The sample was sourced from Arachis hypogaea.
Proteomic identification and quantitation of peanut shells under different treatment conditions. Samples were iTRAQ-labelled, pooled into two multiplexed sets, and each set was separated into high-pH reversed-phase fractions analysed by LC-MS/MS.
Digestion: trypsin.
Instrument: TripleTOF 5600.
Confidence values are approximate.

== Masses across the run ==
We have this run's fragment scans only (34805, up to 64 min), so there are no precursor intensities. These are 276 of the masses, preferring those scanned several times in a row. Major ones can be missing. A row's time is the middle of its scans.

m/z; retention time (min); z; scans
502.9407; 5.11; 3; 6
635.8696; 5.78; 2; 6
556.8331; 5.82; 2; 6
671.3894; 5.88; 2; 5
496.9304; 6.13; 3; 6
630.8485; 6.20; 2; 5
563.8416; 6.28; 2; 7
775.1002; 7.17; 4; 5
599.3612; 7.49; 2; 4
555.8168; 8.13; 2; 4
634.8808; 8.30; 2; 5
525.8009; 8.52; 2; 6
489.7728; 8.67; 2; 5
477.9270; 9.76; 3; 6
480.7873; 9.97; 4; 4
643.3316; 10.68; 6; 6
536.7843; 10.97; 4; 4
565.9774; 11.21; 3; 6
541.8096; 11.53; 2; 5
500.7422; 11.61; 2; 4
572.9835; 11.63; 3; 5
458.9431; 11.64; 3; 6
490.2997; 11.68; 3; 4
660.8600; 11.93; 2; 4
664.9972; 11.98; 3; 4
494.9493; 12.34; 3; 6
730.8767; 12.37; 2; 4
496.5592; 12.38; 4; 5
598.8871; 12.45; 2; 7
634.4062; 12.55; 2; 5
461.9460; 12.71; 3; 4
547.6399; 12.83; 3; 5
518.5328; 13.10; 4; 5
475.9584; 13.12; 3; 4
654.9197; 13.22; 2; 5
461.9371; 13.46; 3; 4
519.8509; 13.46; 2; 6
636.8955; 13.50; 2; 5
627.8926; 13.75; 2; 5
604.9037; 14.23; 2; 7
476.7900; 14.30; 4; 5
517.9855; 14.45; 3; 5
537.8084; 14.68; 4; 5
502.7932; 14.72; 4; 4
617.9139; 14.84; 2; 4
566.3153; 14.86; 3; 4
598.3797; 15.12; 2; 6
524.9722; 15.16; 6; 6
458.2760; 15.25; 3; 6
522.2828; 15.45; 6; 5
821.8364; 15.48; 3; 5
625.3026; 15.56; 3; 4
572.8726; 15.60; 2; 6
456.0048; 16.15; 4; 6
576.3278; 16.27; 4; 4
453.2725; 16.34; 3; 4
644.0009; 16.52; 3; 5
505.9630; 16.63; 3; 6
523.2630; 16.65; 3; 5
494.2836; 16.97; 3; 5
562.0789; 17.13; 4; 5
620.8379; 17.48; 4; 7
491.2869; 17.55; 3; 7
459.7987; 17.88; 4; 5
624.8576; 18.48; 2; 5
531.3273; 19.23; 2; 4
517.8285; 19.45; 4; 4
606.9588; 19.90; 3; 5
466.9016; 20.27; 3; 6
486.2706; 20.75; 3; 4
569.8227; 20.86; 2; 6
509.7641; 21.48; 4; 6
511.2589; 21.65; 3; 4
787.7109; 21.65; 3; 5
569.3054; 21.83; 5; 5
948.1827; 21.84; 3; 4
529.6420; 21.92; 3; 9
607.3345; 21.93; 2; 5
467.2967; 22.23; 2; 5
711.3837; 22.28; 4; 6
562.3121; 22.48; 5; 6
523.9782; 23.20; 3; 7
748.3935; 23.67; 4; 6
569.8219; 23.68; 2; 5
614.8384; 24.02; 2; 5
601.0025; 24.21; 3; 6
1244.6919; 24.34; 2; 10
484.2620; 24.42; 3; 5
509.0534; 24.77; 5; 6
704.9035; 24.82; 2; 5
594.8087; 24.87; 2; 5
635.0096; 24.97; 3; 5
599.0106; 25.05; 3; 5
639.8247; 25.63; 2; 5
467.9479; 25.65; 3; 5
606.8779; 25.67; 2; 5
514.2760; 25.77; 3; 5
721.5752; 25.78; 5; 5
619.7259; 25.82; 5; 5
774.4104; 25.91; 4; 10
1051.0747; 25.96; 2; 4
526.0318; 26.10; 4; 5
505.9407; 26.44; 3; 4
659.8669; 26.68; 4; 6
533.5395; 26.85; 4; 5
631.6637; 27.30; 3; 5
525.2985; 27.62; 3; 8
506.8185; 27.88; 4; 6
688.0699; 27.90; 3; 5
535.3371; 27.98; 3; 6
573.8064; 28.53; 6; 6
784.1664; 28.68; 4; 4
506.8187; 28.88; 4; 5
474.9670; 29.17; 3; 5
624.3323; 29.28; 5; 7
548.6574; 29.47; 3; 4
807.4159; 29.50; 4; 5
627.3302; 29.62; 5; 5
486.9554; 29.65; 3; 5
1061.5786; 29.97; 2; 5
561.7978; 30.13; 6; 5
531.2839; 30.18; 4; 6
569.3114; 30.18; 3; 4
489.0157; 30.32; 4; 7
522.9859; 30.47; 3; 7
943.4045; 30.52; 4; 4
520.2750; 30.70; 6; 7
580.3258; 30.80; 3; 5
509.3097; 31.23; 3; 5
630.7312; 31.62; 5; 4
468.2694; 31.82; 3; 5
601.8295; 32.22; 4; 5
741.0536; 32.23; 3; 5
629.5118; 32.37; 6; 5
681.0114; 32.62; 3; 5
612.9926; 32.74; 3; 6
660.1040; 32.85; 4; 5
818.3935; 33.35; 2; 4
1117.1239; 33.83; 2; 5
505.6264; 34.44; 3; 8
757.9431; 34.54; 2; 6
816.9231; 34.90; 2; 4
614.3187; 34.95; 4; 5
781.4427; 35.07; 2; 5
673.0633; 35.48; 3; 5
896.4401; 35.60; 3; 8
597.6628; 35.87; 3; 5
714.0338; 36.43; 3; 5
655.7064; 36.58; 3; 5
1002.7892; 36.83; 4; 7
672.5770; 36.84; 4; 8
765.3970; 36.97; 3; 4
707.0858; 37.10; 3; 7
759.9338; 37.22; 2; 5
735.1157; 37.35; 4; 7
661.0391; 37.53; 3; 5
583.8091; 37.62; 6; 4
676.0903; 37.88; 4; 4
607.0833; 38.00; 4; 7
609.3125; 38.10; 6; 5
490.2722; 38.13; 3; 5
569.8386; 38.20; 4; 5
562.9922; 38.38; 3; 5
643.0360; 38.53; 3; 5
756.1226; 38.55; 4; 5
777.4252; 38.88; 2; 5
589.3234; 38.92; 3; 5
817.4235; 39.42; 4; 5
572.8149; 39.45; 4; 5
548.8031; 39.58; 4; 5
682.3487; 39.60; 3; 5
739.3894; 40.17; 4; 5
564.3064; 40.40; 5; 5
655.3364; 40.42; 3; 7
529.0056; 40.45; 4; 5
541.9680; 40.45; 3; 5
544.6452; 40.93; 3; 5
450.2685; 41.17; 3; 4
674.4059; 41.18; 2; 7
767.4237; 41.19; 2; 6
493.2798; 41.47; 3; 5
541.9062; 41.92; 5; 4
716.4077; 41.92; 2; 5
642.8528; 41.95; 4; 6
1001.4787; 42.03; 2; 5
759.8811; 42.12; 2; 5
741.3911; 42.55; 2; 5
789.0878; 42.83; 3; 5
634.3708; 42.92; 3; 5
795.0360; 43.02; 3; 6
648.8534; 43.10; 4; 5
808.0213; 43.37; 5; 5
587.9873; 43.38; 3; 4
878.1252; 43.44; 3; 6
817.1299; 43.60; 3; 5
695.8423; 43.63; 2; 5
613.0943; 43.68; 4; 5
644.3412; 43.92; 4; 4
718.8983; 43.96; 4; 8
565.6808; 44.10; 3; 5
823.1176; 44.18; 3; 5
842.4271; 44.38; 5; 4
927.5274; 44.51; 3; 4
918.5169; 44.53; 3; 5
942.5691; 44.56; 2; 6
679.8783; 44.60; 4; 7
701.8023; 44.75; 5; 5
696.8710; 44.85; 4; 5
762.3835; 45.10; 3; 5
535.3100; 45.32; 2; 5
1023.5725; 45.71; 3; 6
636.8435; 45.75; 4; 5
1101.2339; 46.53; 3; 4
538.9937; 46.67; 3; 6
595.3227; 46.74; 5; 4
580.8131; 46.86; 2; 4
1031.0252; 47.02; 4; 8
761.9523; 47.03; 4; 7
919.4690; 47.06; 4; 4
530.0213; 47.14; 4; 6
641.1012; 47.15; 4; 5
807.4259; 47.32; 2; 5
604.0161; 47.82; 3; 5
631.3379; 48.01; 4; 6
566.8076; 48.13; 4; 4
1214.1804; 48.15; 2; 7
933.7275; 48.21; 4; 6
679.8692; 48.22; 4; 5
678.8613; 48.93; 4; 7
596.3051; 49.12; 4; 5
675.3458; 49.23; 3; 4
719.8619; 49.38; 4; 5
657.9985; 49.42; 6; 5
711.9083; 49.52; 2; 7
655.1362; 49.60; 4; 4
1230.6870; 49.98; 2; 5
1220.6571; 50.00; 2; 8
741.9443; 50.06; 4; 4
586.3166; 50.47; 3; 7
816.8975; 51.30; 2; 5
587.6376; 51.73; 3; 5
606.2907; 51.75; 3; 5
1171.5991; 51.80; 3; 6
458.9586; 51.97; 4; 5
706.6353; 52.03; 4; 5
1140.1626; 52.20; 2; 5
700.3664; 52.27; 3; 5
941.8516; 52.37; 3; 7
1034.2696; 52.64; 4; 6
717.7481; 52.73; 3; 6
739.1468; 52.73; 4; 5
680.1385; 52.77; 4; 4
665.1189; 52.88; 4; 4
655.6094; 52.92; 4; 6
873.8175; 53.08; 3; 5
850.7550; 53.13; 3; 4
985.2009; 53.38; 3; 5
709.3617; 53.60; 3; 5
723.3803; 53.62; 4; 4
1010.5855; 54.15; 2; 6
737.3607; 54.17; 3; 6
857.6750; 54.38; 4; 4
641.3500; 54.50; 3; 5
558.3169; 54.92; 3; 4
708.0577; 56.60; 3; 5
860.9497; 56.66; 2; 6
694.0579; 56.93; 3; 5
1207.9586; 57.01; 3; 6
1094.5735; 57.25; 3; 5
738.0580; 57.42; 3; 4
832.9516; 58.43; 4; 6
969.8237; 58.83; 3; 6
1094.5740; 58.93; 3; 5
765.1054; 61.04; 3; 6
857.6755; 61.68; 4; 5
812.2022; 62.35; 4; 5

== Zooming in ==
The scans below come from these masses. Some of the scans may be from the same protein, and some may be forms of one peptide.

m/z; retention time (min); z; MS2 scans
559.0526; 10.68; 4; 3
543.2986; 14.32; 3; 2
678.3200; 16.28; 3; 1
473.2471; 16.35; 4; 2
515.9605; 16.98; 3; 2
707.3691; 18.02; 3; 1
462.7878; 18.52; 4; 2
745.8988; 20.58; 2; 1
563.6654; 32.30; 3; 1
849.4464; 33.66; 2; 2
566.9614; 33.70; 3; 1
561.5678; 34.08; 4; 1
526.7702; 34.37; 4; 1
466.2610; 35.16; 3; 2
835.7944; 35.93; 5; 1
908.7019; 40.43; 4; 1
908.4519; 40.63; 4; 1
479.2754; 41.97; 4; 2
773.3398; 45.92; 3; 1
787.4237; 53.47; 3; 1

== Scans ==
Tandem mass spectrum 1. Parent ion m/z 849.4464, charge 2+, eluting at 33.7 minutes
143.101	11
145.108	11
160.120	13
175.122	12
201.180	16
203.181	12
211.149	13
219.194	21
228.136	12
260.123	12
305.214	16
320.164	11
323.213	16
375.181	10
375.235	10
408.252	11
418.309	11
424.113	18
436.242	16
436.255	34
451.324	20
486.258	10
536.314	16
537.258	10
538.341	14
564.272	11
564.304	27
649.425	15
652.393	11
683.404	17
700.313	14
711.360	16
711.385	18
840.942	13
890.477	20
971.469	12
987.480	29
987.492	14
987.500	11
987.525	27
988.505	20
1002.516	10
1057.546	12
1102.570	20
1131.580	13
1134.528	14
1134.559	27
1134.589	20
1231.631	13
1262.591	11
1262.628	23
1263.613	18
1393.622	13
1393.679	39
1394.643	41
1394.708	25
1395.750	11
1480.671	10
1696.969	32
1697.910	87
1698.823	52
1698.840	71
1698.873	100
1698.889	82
Annotated peaks: tag ion (305.214) | y3 (375.235) | a1 (408.252) | b1 (436.255) | y4-H2O (486.258) | a2 (536.314) | b2 (564.304) | b3 (711.385) | precursor-NH3²⁺ (840.942) | y9 (987.500) | y10 (1134.589) | y11 (1262.628) | b10-NH3 (1393.679)
Call: (+304.21)-MQFPGISEESLR, very likely, 90%

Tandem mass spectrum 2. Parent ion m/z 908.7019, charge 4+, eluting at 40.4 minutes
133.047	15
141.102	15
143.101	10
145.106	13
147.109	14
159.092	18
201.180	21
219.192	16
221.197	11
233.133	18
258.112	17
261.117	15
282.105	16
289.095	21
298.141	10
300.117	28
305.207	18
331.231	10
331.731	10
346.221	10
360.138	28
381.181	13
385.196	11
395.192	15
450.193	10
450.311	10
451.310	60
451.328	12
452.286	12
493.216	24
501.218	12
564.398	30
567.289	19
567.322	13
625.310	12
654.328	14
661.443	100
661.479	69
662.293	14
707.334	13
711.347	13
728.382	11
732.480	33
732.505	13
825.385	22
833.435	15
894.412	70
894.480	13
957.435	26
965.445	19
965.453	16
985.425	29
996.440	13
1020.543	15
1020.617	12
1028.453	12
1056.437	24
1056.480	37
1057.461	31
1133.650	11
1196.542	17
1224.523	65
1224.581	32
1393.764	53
Annotated peaks: imm(W) (159.092) | internal PDS-H2O (282.105) | internal PDS (300.117) | tag ion (305.207) | y3²⁺ (331.231) | y3²⁺ 13C (331.731) | y1 (451.310) | b1 (452.286) | y2 (564.398) | y7²⁺ (567.322) | y3 (661.443) | internal PYIC(+57.02)Q (662.293) | y4 (732.480) | b6 (957.435) | y7 (1133.650) | y9 (1393.764)
Call: (+304.21)-FSSGNC(+57.02)PPAPDSIGWQETPYIC(+57.02)QAPIK(+304.21) isolated at M+3, likely, 80%; alternatively (+304.21)-FSSGNC(+57.02)PPAPDSIGWQ(+0.98)ETPYIC(+57.02)QAPIK(+304.21) isolated at M+2, long shot, 5%
Either deamidation, or the instrument picked a heavier isotope.

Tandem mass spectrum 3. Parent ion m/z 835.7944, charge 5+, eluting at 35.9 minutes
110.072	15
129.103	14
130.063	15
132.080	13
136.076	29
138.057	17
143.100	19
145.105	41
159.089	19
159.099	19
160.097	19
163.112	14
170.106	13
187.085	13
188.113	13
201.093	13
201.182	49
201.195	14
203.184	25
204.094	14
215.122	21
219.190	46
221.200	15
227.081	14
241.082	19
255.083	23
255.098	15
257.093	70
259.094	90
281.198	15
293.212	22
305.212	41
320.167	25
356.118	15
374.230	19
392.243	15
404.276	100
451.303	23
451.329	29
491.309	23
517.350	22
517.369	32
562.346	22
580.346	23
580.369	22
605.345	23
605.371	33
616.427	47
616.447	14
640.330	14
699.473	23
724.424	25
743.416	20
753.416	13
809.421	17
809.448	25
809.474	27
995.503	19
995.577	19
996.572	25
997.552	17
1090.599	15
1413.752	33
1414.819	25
Annotated peaks: imm(Y) (136.076) | imm(W) (159.089) | tag ion (305.212) | b1 (392.243) | b2 (491.309) | y2-H2O (562.346) | y2 (580.369) | b4 (605.345) | y3 (743.416) | b6 (809.448) | b7 (995.503)
Call: (+304.21)-SVGGFGWGGEEEEDEAK(+304.21)EEAEVEEDEYEK(+304.21), toss-up, 60%

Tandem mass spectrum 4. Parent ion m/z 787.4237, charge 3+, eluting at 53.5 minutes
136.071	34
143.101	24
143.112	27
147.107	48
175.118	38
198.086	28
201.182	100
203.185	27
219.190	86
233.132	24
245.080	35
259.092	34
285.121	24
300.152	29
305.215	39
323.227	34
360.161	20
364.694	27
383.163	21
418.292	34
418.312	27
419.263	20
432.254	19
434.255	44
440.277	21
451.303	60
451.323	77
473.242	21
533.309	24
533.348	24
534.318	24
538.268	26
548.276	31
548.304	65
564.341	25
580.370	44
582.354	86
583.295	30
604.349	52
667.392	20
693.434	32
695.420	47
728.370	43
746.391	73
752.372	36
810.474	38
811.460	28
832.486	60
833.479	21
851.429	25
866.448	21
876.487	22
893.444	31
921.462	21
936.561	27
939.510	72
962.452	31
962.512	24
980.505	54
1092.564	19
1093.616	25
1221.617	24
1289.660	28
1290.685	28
Annotated peaks: tag ion (305.215) | internal DIM (360.161) | b1 (434.255) | y1 (451.323) | b2 (548.304) | y2 (582.354) | b4 (746.391) | y4 (810.474) | y5 (939.510) | b6 (980.505) | b8 (1221.617) | b9-H2O (1290.685)
Call: (+304.21)-ENPTFSLQSIEDIMK(+304.21), near certain, 99%

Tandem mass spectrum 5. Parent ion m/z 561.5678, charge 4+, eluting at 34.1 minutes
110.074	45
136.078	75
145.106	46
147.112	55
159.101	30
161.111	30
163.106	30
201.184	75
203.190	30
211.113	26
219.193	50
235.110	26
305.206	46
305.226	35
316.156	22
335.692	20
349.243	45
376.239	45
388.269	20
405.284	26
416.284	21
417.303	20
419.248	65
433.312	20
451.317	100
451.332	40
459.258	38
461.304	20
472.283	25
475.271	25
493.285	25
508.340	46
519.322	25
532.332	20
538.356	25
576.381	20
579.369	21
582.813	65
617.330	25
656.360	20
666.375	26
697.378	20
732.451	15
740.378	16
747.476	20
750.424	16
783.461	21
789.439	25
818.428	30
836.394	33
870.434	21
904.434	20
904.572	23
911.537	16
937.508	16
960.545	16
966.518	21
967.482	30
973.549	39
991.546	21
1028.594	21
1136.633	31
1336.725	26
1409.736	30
Annotated peaks: -
Call: unidentified

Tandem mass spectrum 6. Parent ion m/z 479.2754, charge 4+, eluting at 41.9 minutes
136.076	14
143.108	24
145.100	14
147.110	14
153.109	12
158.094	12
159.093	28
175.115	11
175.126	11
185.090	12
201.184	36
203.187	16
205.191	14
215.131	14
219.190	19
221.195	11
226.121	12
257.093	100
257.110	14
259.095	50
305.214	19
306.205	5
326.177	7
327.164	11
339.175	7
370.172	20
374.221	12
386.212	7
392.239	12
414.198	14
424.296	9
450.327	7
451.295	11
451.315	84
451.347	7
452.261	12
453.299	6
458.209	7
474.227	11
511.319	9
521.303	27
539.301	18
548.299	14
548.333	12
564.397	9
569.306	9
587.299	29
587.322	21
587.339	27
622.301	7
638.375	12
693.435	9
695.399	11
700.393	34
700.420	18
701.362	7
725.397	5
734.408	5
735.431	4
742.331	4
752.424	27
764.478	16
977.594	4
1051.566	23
Annotated peaks: y1 (451.315) | a2 (511.319) | b2-H2O (521.303) | y2 (564.397) | b3 (638.375) | y3 (693.435) | b4 (695.399) | b5-H2O (734.408) | b5 (752.424) | y4 (764.478) | b8 (1051.566)
Call: (+304.21)-FSVGGLADVAEIK(+304.21), near certain, 99%

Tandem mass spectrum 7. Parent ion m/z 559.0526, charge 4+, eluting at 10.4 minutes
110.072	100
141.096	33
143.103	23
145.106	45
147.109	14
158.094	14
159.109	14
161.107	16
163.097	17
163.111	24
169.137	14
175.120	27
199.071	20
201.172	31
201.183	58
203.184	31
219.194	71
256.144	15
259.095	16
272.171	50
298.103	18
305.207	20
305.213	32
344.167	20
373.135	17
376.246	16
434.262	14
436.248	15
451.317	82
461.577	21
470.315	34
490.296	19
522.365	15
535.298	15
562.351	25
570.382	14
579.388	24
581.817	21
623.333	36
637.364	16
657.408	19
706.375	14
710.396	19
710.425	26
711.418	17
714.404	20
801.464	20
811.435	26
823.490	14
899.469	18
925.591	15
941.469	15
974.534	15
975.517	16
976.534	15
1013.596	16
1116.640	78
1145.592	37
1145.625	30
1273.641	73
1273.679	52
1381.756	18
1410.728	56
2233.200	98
Annotated peaks: imm(H) (110.072) | tag ion (305.213) | b1 (376.246) | y1 (451.317) | b2 (490.296) | y2-NH3 (562.351) | y2 (579.388) | y3 (710.425) | y4 (823.490) | b7 (1145.592) | b8 (1273.679) | b9 (1410.728)
Call: (+304.21)-ANLRPC(+57.02)EQHLMQK(+304.21), near certain, 99%

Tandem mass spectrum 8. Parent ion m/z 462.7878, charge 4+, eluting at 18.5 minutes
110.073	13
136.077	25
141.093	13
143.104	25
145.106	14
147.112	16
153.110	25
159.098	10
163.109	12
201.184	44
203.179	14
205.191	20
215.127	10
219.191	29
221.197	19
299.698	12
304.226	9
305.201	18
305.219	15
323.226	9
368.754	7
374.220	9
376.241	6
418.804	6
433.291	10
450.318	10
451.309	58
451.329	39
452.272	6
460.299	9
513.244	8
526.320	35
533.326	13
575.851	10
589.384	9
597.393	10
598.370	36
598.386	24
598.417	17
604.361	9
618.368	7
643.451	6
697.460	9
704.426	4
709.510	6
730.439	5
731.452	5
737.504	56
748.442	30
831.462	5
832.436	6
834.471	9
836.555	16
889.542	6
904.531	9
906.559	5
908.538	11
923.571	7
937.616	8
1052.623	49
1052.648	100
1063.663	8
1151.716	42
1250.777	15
Annotated peaks: y2²⁺ (299.698) | y1 (451.309) | y2 (598.386) | y3 (697.460) | a1 (709.510) | b1 (737.504) | b3 (937.616) | b4 (1052.648) | b5 (1151.716) | b6 (1250.777)
Call: (+304.21)-K(+304.21)VTDVVFK(+304.21), very likely, 95%

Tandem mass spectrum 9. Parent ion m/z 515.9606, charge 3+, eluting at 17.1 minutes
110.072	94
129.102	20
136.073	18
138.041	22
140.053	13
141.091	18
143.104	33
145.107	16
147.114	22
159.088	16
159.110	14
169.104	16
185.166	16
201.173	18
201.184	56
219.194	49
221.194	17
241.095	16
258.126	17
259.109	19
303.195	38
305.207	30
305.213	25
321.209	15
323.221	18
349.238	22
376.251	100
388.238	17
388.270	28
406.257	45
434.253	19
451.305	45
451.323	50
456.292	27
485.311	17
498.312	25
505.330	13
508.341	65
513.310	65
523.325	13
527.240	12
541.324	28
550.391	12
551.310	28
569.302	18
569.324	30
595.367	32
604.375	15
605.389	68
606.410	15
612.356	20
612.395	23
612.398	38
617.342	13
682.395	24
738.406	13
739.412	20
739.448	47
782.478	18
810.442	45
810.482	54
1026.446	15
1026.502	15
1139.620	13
Annotated peaks: y3²⁺ (303.195) | tag ion (305.213) | b1 (406.257) | y1 (451.323) | y2 (508.341) | a2 (541.324) | b2-H2O (551.310) | b2 (569.324) | y3 (605.389) | b3 (682.395) | b5 (810.482)
Call: (+304.21)-TYIGAMPGK(+304.21), near certain, 99%

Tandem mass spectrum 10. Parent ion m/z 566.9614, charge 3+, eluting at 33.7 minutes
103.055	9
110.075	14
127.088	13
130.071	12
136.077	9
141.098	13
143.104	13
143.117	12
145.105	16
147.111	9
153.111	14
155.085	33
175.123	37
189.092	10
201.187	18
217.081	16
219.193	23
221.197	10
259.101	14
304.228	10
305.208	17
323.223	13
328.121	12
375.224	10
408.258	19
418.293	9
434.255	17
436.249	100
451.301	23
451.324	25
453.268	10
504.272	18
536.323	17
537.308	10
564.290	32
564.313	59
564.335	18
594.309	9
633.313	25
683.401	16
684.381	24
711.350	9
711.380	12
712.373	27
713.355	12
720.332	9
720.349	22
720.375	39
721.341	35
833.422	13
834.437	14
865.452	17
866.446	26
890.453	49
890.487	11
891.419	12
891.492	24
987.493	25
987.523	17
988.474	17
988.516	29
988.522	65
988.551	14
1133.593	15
Annotated peaks: a1 (408.258) | b1 (436.249) | y4 (504.272) | a2 (536.323) | b2 (564.313) | y5 (633.313) | b3 (711.380) | y6 (720.349) | y7 (833.422) | b5 (865.452) | y8 (890.453) | y9 (987.523) | y9 13C (988.522)
Call: (+304.21)-MQFPGISEESLR isolated at M+1, near certain, 99%

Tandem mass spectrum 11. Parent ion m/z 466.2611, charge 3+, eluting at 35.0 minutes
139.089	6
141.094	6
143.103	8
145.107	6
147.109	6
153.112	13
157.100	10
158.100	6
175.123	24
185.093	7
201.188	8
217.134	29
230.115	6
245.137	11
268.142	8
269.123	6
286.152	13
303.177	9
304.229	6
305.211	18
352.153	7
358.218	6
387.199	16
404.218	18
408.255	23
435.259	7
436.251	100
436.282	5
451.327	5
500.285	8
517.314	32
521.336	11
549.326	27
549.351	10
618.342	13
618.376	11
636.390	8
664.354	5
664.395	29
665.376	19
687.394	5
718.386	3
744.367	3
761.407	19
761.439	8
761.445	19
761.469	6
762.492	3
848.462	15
Annotated peaks: internal SP (185.093) | internal TQ (230.115) | y2-NH3 (286.152) | y2 (303.177) | tag ion (305.211) | y3-NH3 (387.199) | y3 (404.218) | a1 (408.255) | b1 (436.251) | y4-NH3 (500.285) | y4 (517.314) | a2 (521.336) | b2 (549.326) | y6 (761.439) | y7 (848.462)
Call: (+304.21)-MISPFLTQR, near certain, 99%

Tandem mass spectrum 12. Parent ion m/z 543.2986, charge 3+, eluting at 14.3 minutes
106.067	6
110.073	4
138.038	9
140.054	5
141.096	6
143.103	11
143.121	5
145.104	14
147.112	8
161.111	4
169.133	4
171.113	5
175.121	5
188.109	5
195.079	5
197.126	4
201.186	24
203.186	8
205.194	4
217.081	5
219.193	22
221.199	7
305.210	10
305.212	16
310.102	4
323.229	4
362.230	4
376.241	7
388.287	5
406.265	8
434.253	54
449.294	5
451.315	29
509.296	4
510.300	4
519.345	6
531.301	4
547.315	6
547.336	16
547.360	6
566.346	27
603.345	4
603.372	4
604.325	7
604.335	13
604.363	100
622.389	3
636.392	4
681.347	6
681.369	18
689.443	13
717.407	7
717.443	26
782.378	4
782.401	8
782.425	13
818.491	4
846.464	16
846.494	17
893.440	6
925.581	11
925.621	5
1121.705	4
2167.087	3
Annotated peaks: internal LG (171.113) | internal TD (217.081) | tag ion (305.212) | a1 (406.265) | b1 (434.253) | y1 (451.315) | a2 (519.345) | b2 (547.336) | y2 (566.346) | b3 (604.363) | y3 (681.369) | b4 (717.443) | y4 (782.425) | a5 (818.491) | b5 (846.494) | y5-H2O (893.440)
Call: (+304.21)-ELGLETDDK(+304.21), near certain, 99%

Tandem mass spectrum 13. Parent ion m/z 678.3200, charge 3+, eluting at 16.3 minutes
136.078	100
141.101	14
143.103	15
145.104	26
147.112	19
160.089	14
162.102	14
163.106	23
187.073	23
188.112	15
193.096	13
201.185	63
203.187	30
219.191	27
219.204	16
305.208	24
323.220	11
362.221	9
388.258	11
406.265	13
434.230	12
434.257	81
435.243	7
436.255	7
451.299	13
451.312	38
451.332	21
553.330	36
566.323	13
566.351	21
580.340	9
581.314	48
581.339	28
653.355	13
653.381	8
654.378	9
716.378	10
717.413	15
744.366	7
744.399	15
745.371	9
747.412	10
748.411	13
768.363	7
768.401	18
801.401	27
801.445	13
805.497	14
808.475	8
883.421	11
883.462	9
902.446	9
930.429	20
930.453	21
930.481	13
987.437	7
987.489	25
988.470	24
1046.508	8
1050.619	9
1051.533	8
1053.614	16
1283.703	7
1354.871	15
Annotated peaks: imm(Y) (136.078) | a1 (406.265) | b1 (434.257) | y1 (451.312) | a2 (553.330) | y2 (566.351) | b2 (581.314) | y3 (653.381) | a3 (716.378) | b3 (744.399) | y4 (768.401) | b4 (801.401) | y5 (883.421) | b5 (930.453) | b6 (987.489) | y6 (1046.508)
Call: (+304.21)-EFYGEGYDDSDK(+304.21), near certain, 99%

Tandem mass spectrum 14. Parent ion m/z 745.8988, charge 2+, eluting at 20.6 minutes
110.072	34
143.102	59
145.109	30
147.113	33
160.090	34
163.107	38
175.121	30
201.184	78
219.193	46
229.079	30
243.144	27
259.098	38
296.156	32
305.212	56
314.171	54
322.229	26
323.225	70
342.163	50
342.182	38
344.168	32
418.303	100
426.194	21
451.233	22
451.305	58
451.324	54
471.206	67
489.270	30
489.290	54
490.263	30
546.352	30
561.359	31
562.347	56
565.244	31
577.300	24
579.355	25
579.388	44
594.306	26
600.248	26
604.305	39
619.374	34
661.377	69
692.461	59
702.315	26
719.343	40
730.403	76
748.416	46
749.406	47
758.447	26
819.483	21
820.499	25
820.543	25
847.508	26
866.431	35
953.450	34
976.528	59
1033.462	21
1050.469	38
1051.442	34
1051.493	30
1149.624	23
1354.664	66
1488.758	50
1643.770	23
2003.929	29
Annotated peaks: b2 (229.079) | tag ion (305.212) | a3 (314.171) | b3 (342.163) | y1 (451.324) | b4 (471.206) | y2-H2O (561.359) | y2-NH3 (562.347) | y2 (579.388) | b5 (600.248) | y3 (692.461) | y4 (820.499) | y7 (1149.624)
Call: (+42.01)-ADIEEAQLQK(+304.21), near certain, 99%

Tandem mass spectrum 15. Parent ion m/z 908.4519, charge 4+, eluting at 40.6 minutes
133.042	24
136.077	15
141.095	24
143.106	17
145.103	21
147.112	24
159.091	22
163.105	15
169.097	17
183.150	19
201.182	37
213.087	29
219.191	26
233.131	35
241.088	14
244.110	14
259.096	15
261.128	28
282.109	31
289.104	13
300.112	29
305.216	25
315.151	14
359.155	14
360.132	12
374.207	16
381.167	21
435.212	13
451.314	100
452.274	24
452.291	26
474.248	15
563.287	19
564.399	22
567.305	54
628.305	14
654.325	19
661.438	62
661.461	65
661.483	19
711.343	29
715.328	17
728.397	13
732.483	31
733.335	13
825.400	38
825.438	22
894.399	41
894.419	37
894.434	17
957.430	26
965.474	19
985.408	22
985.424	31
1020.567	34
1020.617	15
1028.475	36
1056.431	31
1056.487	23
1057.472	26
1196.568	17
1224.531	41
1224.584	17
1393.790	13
Annotated peaks: imm(C(cam)) (133.042) | imm(Y) (136.077) | imm(W) (159.091) | internal QET (359.155) | internal C(+57.02)QA (360.132) | internal PYI (374.207) | y1 (451.314) | b1 (452.274) | y2 (564.399) | y3 (661.461) | y4 (732.483) | b6 (957.430) | y6 (1020.567) | y9 (1393.790)
Call: (+304.21)-FSSGNC(+57.02)PPAPDSIGWQETPYIC(+57.02)QAPIK(+304.21) isolated at M+2, very likely, 85%; alternatively (+304.21)-FSSGNC(+57.02)PPAPDSIGWQ(+0.98)ETPYIC(+57.02)QAPIK(+304.21) isolated at M+1, long shot, 5%
Either deamidation, or the instrument picked a heavier isotope.

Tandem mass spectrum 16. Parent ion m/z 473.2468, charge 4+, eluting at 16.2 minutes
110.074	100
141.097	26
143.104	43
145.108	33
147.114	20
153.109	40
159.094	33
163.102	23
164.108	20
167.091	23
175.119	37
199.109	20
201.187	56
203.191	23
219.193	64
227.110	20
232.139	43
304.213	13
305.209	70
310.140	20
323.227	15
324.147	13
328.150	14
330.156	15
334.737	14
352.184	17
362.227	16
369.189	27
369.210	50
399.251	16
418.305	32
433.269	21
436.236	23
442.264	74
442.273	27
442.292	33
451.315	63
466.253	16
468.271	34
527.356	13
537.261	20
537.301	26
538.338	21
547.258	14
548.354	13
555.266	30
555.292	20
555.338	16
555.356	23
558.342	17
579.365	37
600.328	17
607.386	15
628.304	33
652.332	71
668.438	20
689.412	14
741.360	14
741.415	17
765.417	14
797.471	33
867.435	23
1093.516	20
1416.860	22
Annotated peaks: imm(H) (110.074) | imm(W) (159.094) | y1 (175.119) | y2 (232.139) | internal PET-H2O (310.140) | internal PET (328.150) | b4²⁺ (399.251) | b1 (442.273) | a2 (527.356) | y9²⁺ (547.258) | b2 (555.356) | y5 (652.332) | b3 (668.438) | b4 (797.471) | y7 (867.435) | y9 (1093.516)
Call: (+304.21)-HLLEPETNPWHGR, near certain, 99%

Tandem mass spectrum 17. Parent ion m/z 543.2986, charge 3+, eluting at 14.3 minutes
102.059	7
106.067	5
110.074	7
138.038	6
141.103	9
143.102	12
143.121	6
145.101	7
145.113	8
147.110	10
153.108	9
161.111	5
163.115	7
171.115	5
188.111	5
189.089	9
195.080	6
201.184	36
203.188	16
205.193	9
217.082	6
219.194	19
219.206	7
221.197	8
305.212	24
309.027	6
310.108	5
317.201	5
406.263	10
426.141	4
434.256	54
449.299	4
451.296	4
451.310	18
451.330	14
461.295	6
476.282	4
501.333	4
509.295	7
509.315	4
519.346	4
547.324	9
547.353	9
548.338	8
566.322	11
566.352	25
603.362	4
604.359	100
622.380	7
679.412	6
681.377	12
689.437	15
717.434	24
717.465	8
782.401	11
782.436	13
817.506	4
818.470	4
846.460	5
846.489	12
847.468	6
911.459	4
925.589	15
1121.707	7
Same precursor as scan 12 and at about the same time. Recurring here: that scan's b1, b3, b4, b5, y1, y2 and y3.
Annotated peaks: tag ion (305.212) | a1 (406.263) | b1 (434.256) | y1 (451.310) | a2 (519.346) | y2-H2O (548.338) | y2 (566.352) | b3 (604.359) | y3 (681.377) | b4 (717.434) | b5 (846.489) | y5 (911.459)
Call: (+304.21)-ELGLETDDK(+304.21), near certain, 99%

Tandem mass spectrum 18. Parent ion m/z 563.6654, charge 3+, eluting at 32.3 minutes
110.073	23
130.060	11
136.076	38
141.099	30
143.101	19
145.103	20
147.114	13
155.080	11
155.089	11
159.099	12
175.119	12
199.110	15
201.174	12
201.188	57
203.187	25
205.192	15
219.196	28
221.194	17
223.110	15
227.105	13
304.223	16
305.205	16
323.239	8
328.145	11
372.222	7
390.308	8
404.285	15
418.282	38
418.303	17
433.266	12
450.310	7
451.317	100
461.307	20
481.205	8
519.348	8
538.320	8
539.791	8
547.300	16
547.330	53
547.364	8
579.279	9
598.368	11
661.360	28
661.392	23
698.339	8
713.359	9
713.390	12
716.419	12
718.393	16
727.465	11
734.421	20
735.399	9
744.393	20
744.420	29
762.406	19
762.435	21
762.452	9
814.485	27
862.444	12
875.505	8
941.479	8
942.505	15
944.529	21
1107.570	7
Annotated peaks: imm(Y) (136.076) | a1 (390.308) | b1 (418.303) | y1 (451.317) | a2 (519.348) | b2 (547.330) | b3 (661.392) | y3 (727.465) | b4-H2O (744.420) | b4 (762.435) | y4 (814.485) | b5 (875.505) | b6-H2O (944.529)
Call: (+304.21)-LENTISYIK(+304.21), near certain, 99%

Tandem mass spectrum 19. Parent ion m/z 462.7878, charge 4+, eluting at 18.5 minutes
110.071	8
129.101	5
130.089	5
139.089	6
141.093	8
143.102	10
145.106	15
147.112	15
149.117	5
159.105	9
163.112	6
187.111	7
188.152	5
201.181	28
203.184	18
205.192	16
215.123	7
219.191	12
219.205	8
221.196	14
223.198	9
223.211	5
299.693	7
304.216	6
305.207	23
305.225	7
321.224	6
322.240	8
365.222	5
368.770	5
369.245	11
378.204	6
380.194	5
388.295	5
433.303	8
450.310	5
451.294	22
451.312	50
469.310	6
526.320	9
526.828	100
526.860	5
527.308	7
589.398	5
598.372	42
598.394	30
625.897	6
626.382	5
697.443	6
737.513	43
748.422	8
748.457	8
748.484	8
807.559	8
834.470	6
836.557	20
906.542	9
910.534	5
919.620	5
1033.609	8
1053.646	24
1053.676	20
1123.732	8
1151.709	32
Same precursor as scan 8 and at about the same time. Shared peaks include scan 8's b1, b5, y1, y2 and y2²⁺.
Annotated peaks: y2²⁺ (299.693) | tag ion (305.207) | y1-H2O (433.303) | y1 (451.312) | b3²⁺ (469.310) | b4²⁺ (526.828) | y2 (598.394) | b6²⁺ (625.897) | y3 (697.443) | b1 (737.513) | b2 (836.557) | b3-H2O (919.620) | b5 (1151.709)
Call: (+304.21)-K(+304.21)VTDVVFK(+304.21), near certain, 99%

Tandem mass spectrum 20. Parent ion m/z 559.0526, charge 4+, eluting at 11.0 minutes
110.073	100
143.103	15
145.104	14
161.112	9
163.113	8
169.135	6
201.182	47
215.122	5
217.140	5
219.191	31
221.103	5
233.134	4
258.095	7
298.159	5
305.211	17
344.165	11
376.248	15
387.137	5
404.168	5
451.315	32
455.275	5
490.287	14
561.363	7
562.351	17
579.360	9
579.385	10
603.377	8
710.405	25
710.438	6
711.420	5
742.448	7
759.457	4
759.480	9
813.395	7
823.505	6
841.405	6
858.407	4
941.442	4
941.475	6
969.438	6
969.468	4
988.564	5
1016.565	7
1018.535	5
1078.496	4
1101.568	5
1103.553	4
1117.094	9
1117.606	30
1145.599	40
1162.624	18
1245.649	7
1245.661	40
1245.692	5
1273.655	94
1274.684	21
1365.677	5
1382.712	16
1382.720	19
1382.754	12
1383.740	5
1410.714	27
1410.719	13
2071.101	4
Same precursor as scan 7. Recurring here: that scan's b1, b2, b7, b8, b9, y1, y2 and y4.
Annotated peaks: imm(H) (110.073) | tag ion (305.211) | b1 (376.248) | y1 (451.315) | b2 (490.287) | y2-H2O (561.363) | y2-NH3 (562.351) | y2 (579.385) | b3 (603.377) | y3 (710.405) | b4-NH3 (742.448) | b4 (759.480) | y4 (823.505) | a6 (988.564) | b6 (1016.565) | a7 (1117.606) | b7 (1145.599) | a8 (1245.661) | b8 (1273.655) | a9 (1382.720) | b9 (1410.719)
Call: (+304.21)-ANLRPC(+57.02)EQHLMQK(+304.21), near certain, 99%

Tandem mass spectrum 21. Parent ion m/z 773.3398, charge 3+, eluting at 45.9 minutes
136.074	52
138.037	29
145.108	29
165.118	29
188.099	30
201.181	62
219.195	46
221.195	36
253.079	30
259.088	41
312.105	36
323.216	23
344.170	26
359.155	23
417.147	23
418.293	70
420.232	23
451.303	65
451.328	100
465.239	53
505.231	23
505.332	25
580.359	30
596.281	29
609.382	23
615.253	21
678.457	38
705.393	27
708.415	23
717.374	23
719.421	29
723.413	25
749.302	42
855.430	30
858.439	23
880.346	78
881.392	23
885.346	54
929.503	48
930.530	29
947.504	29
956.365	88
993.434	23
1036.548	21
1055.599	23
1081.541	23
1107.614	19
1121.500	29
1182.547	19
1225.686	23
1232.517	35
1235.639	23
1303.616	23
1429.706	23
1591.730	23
Annotated peaks: b1 (465.239) | y4 (505.231) | b2 (596.281) | y6 (749.302) | y7 (880.346) | b4 (885.346) | y8 (993.434) | y9 (1121.500) | y10-NH3 (1232.517)
Call: (+304.21)-C(+57.02)MC(+57.02)EALQQIMEN(+0.98)QSDR, very likely, 95%

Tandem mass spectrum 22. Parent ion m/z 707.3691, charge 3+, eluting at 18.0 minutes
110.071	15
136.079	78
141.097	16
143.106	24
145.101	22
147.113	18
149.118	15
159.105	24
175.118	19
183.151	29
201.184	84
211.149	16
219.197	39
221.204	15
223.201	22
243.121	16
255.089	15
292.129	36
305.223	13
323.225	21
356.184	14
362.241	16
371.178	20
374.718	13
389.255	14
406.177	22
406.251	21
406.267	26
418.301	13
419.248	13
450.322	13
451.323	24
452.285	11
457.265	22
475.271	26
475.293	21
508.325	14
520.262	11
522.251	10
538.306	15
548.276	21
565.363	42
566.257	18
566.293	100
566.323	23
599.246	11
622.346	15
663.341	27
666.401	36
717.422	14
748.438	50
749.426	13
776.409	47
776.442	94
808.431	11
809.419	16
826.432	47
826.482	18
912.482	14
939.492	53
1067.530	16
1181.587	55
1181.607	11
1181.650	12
Annotated peaks: imm(Y) (136.079) | internal YQ (292.129) | b1 (406.267) | y1 (451.323) | a2 (538.306) | b2-H2O (548.276) | y2 (565.363) | b2 (566.293) | b3 (663.341) | y3 (666.401) | b4 (776.442) | y4-H2O (808.431) | y4-NH3 (809.419) | y4 (826.432) | b5 (939.492) | b6 (1067.530) | b7 (1181.587) | y7 (1181.607)
Call: (+304.21)-TC(+57.02)PIYQNIC(+57.02)TNK(+304.21), near certain, 99%

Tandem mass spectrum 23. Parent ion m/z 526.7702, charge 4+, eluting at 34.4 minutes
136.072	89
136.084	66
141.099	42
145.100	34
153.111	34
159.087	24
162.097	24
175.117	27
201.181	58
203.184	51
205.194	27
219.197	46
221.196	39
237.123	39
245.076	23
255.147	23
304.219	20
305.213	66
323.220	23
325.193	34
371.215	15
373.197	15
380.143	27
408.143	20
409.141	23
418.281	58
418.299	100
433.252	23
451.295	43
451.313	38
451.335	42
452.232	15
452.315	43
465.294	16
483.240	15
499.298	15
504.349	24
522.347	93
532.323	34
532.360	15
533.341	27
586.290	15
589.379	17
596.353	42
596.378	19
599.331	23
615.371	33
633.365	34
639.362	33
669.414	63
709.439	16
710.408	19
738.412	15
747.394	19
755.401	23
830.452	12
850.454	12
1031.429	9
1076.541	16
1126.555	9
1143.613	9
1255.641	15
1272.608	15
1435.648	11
Annotated peaks: imm(Y) (136.072) | b1 (418.299) | y1 (451.313) | y2 (522.347) | b2 (532.323) | b3-H2O (615.371) | y3 (669.414) | b4-NH3 (747.394) | y6 (1076.541) | b8 (1272.608) | b9 (1435.648)
Call: (+304.21)-INTMTYDEYFAK(+304.21), near certain, 99%

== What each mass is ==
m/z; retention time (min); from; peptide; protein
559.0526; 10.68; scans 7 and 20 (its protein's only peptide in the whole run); (+304.21)-ANLRPC(+57.02)EQHLMQK(+304.21); Conglutin-7 (Q6PSU2) (rests on one peptide)
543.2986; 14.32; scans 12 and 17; (+304.21)-ELGLETDDK(+304.21); Lon protease homolog, mitochondrial (A0A444XK44)
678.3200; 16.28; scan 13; (+304.21)-EFYGEGYDDSDK(+304.21); UDP-glucuronate decarboxylase (A0A445BW80)
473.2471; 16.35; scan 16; (+304.21)-HLLEPETNPWHGR; UDP-glucuronate decarboxylase (A0A445BW80)
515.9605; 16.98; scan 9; (+304.21)-TYIGAMPGK(+304.21); Lon protease homolog, mitochondrial (A0A444XK44)
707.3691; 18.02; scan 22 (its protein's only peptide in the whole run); (+304.21)-TC(+57.02)PIYQNIC(+57.02)TNK(+304.21); a variant or close relative of Purple acid phosphatase (A0A445C231) (rests on one peptide)
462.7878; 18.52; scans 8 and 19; (+304.21)-K(+304.21)VTDVVFK(+304.21); ATP synthase subunit d, mitochondrial (A0A444XT34)
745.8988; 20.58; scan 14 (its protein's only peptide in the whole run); (+42.01)-ADIEEAQLQK(+304.21); Nudix hydrolase domain-containing protein (A0A444ZB99) (rests on one peptide)
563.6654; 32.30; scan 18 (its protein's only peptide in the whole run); (+304.21)-LENTISYIK(+304.21); V-type proton ATPase subunit D (A0A445AS19) (rests on one peptide)
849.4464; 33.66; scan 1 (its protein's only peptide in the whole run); (+304.21)-MQFPGISEESLR; CUE domain-containing protein (A0A444XYA2) (rests on one peptide)
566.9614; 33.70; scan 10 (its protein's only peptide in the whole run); (+304.21)-MQFPGISEESLR isolated at M+1; CUE domain-containing protein (A0A444XYA2) (rests on one peptide)
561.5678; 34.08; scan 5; unlabelled; -
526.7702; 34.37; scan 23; (+304.21)-INTMTYDEYFAK(+304.21); ATP synthase subunit d, mitochondrial (A0A444XT34)
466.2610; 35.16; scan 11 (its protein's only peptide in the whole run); (+304.21)-MISPFLTQR; Patellin-3 (A0A445DT01) (rests on one peptide)
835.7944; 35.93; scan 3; (+304.21)-SVGGFGWGGEEEEDEAK(+304.21)EEAEVEEDEYEK(+304.21) (uncertain); non-specific serine/threonine protein kinase (A0A445DKN7), if the peptide is right
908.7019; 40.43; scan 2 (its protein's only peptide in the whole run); (+304.21)-FSSGNC(+57.02)PPAPDSIGWQETPYIC(+57.02)QAPIK(+304.21) isolated at M+3 (uncertain); Purple acid phosphatase (A0A445C231) (rests on one peptide)
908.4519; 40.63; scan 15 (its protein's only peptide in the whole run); (+304.21)-FSSGNC(+57.02)PPAPDSIGWQETPYIC(+57.02)QAPIK(+304.21) isolated at M+2; Purple acid phosphatase (A0A445C231) (rests on one peptide)
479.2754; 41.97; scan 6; (+304.21)-FSVGGLADVAEIK(+304.21); Lon protease homolog, mitochondrial (A0A444XK44)
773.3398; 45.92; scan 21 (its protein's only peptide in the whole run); (+304.21)-C(+57.02)MC(+57.02)EALQQIMEN(+0.98)QSDR; Conglutin-7 (Q6PSU2) (rests on one peptide)
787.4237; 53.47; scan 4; (+304.21)-ENPTFSLQSIEDIMK(+304.21); non-specific serine/threonine protein kinase (A0A445DKN7)

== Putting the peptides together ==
- Scans 2, 15 and 22: 2 peptides of Purple acid phosphatase (Ahy_A08g041228, A0A445C231) or of its close relatives.
- Scans 6, 9, 12 and 17: 3 peptides of Lon protease homolog, mitochondrial (Ahy_B09g096340, A0A444XK44). These scans cover residues 356-364, 499-511 and 516-524 of its 995 residues.
- Scans 7, 20 and 21: 2 peptides of Conglutin-7 (Q6PSU2). These scans cover residues 40-52 and 116-131 of its 172 residues.
- Scans 8, 19 and 23: 2 peptides of ATP synthase subunit d, mitochondrial (Ahy_A09g041504, A0A444XT34). These scans cover residues 7-14 and 138-149 of its 168 residues.
- Scans 13 and 16: 2 peptides of UDP-glucuronate decarboxylase (Ahy_A08g039409, A0A445BW80). These scans cover residues 55-67 and 334-345 of its 394 residues.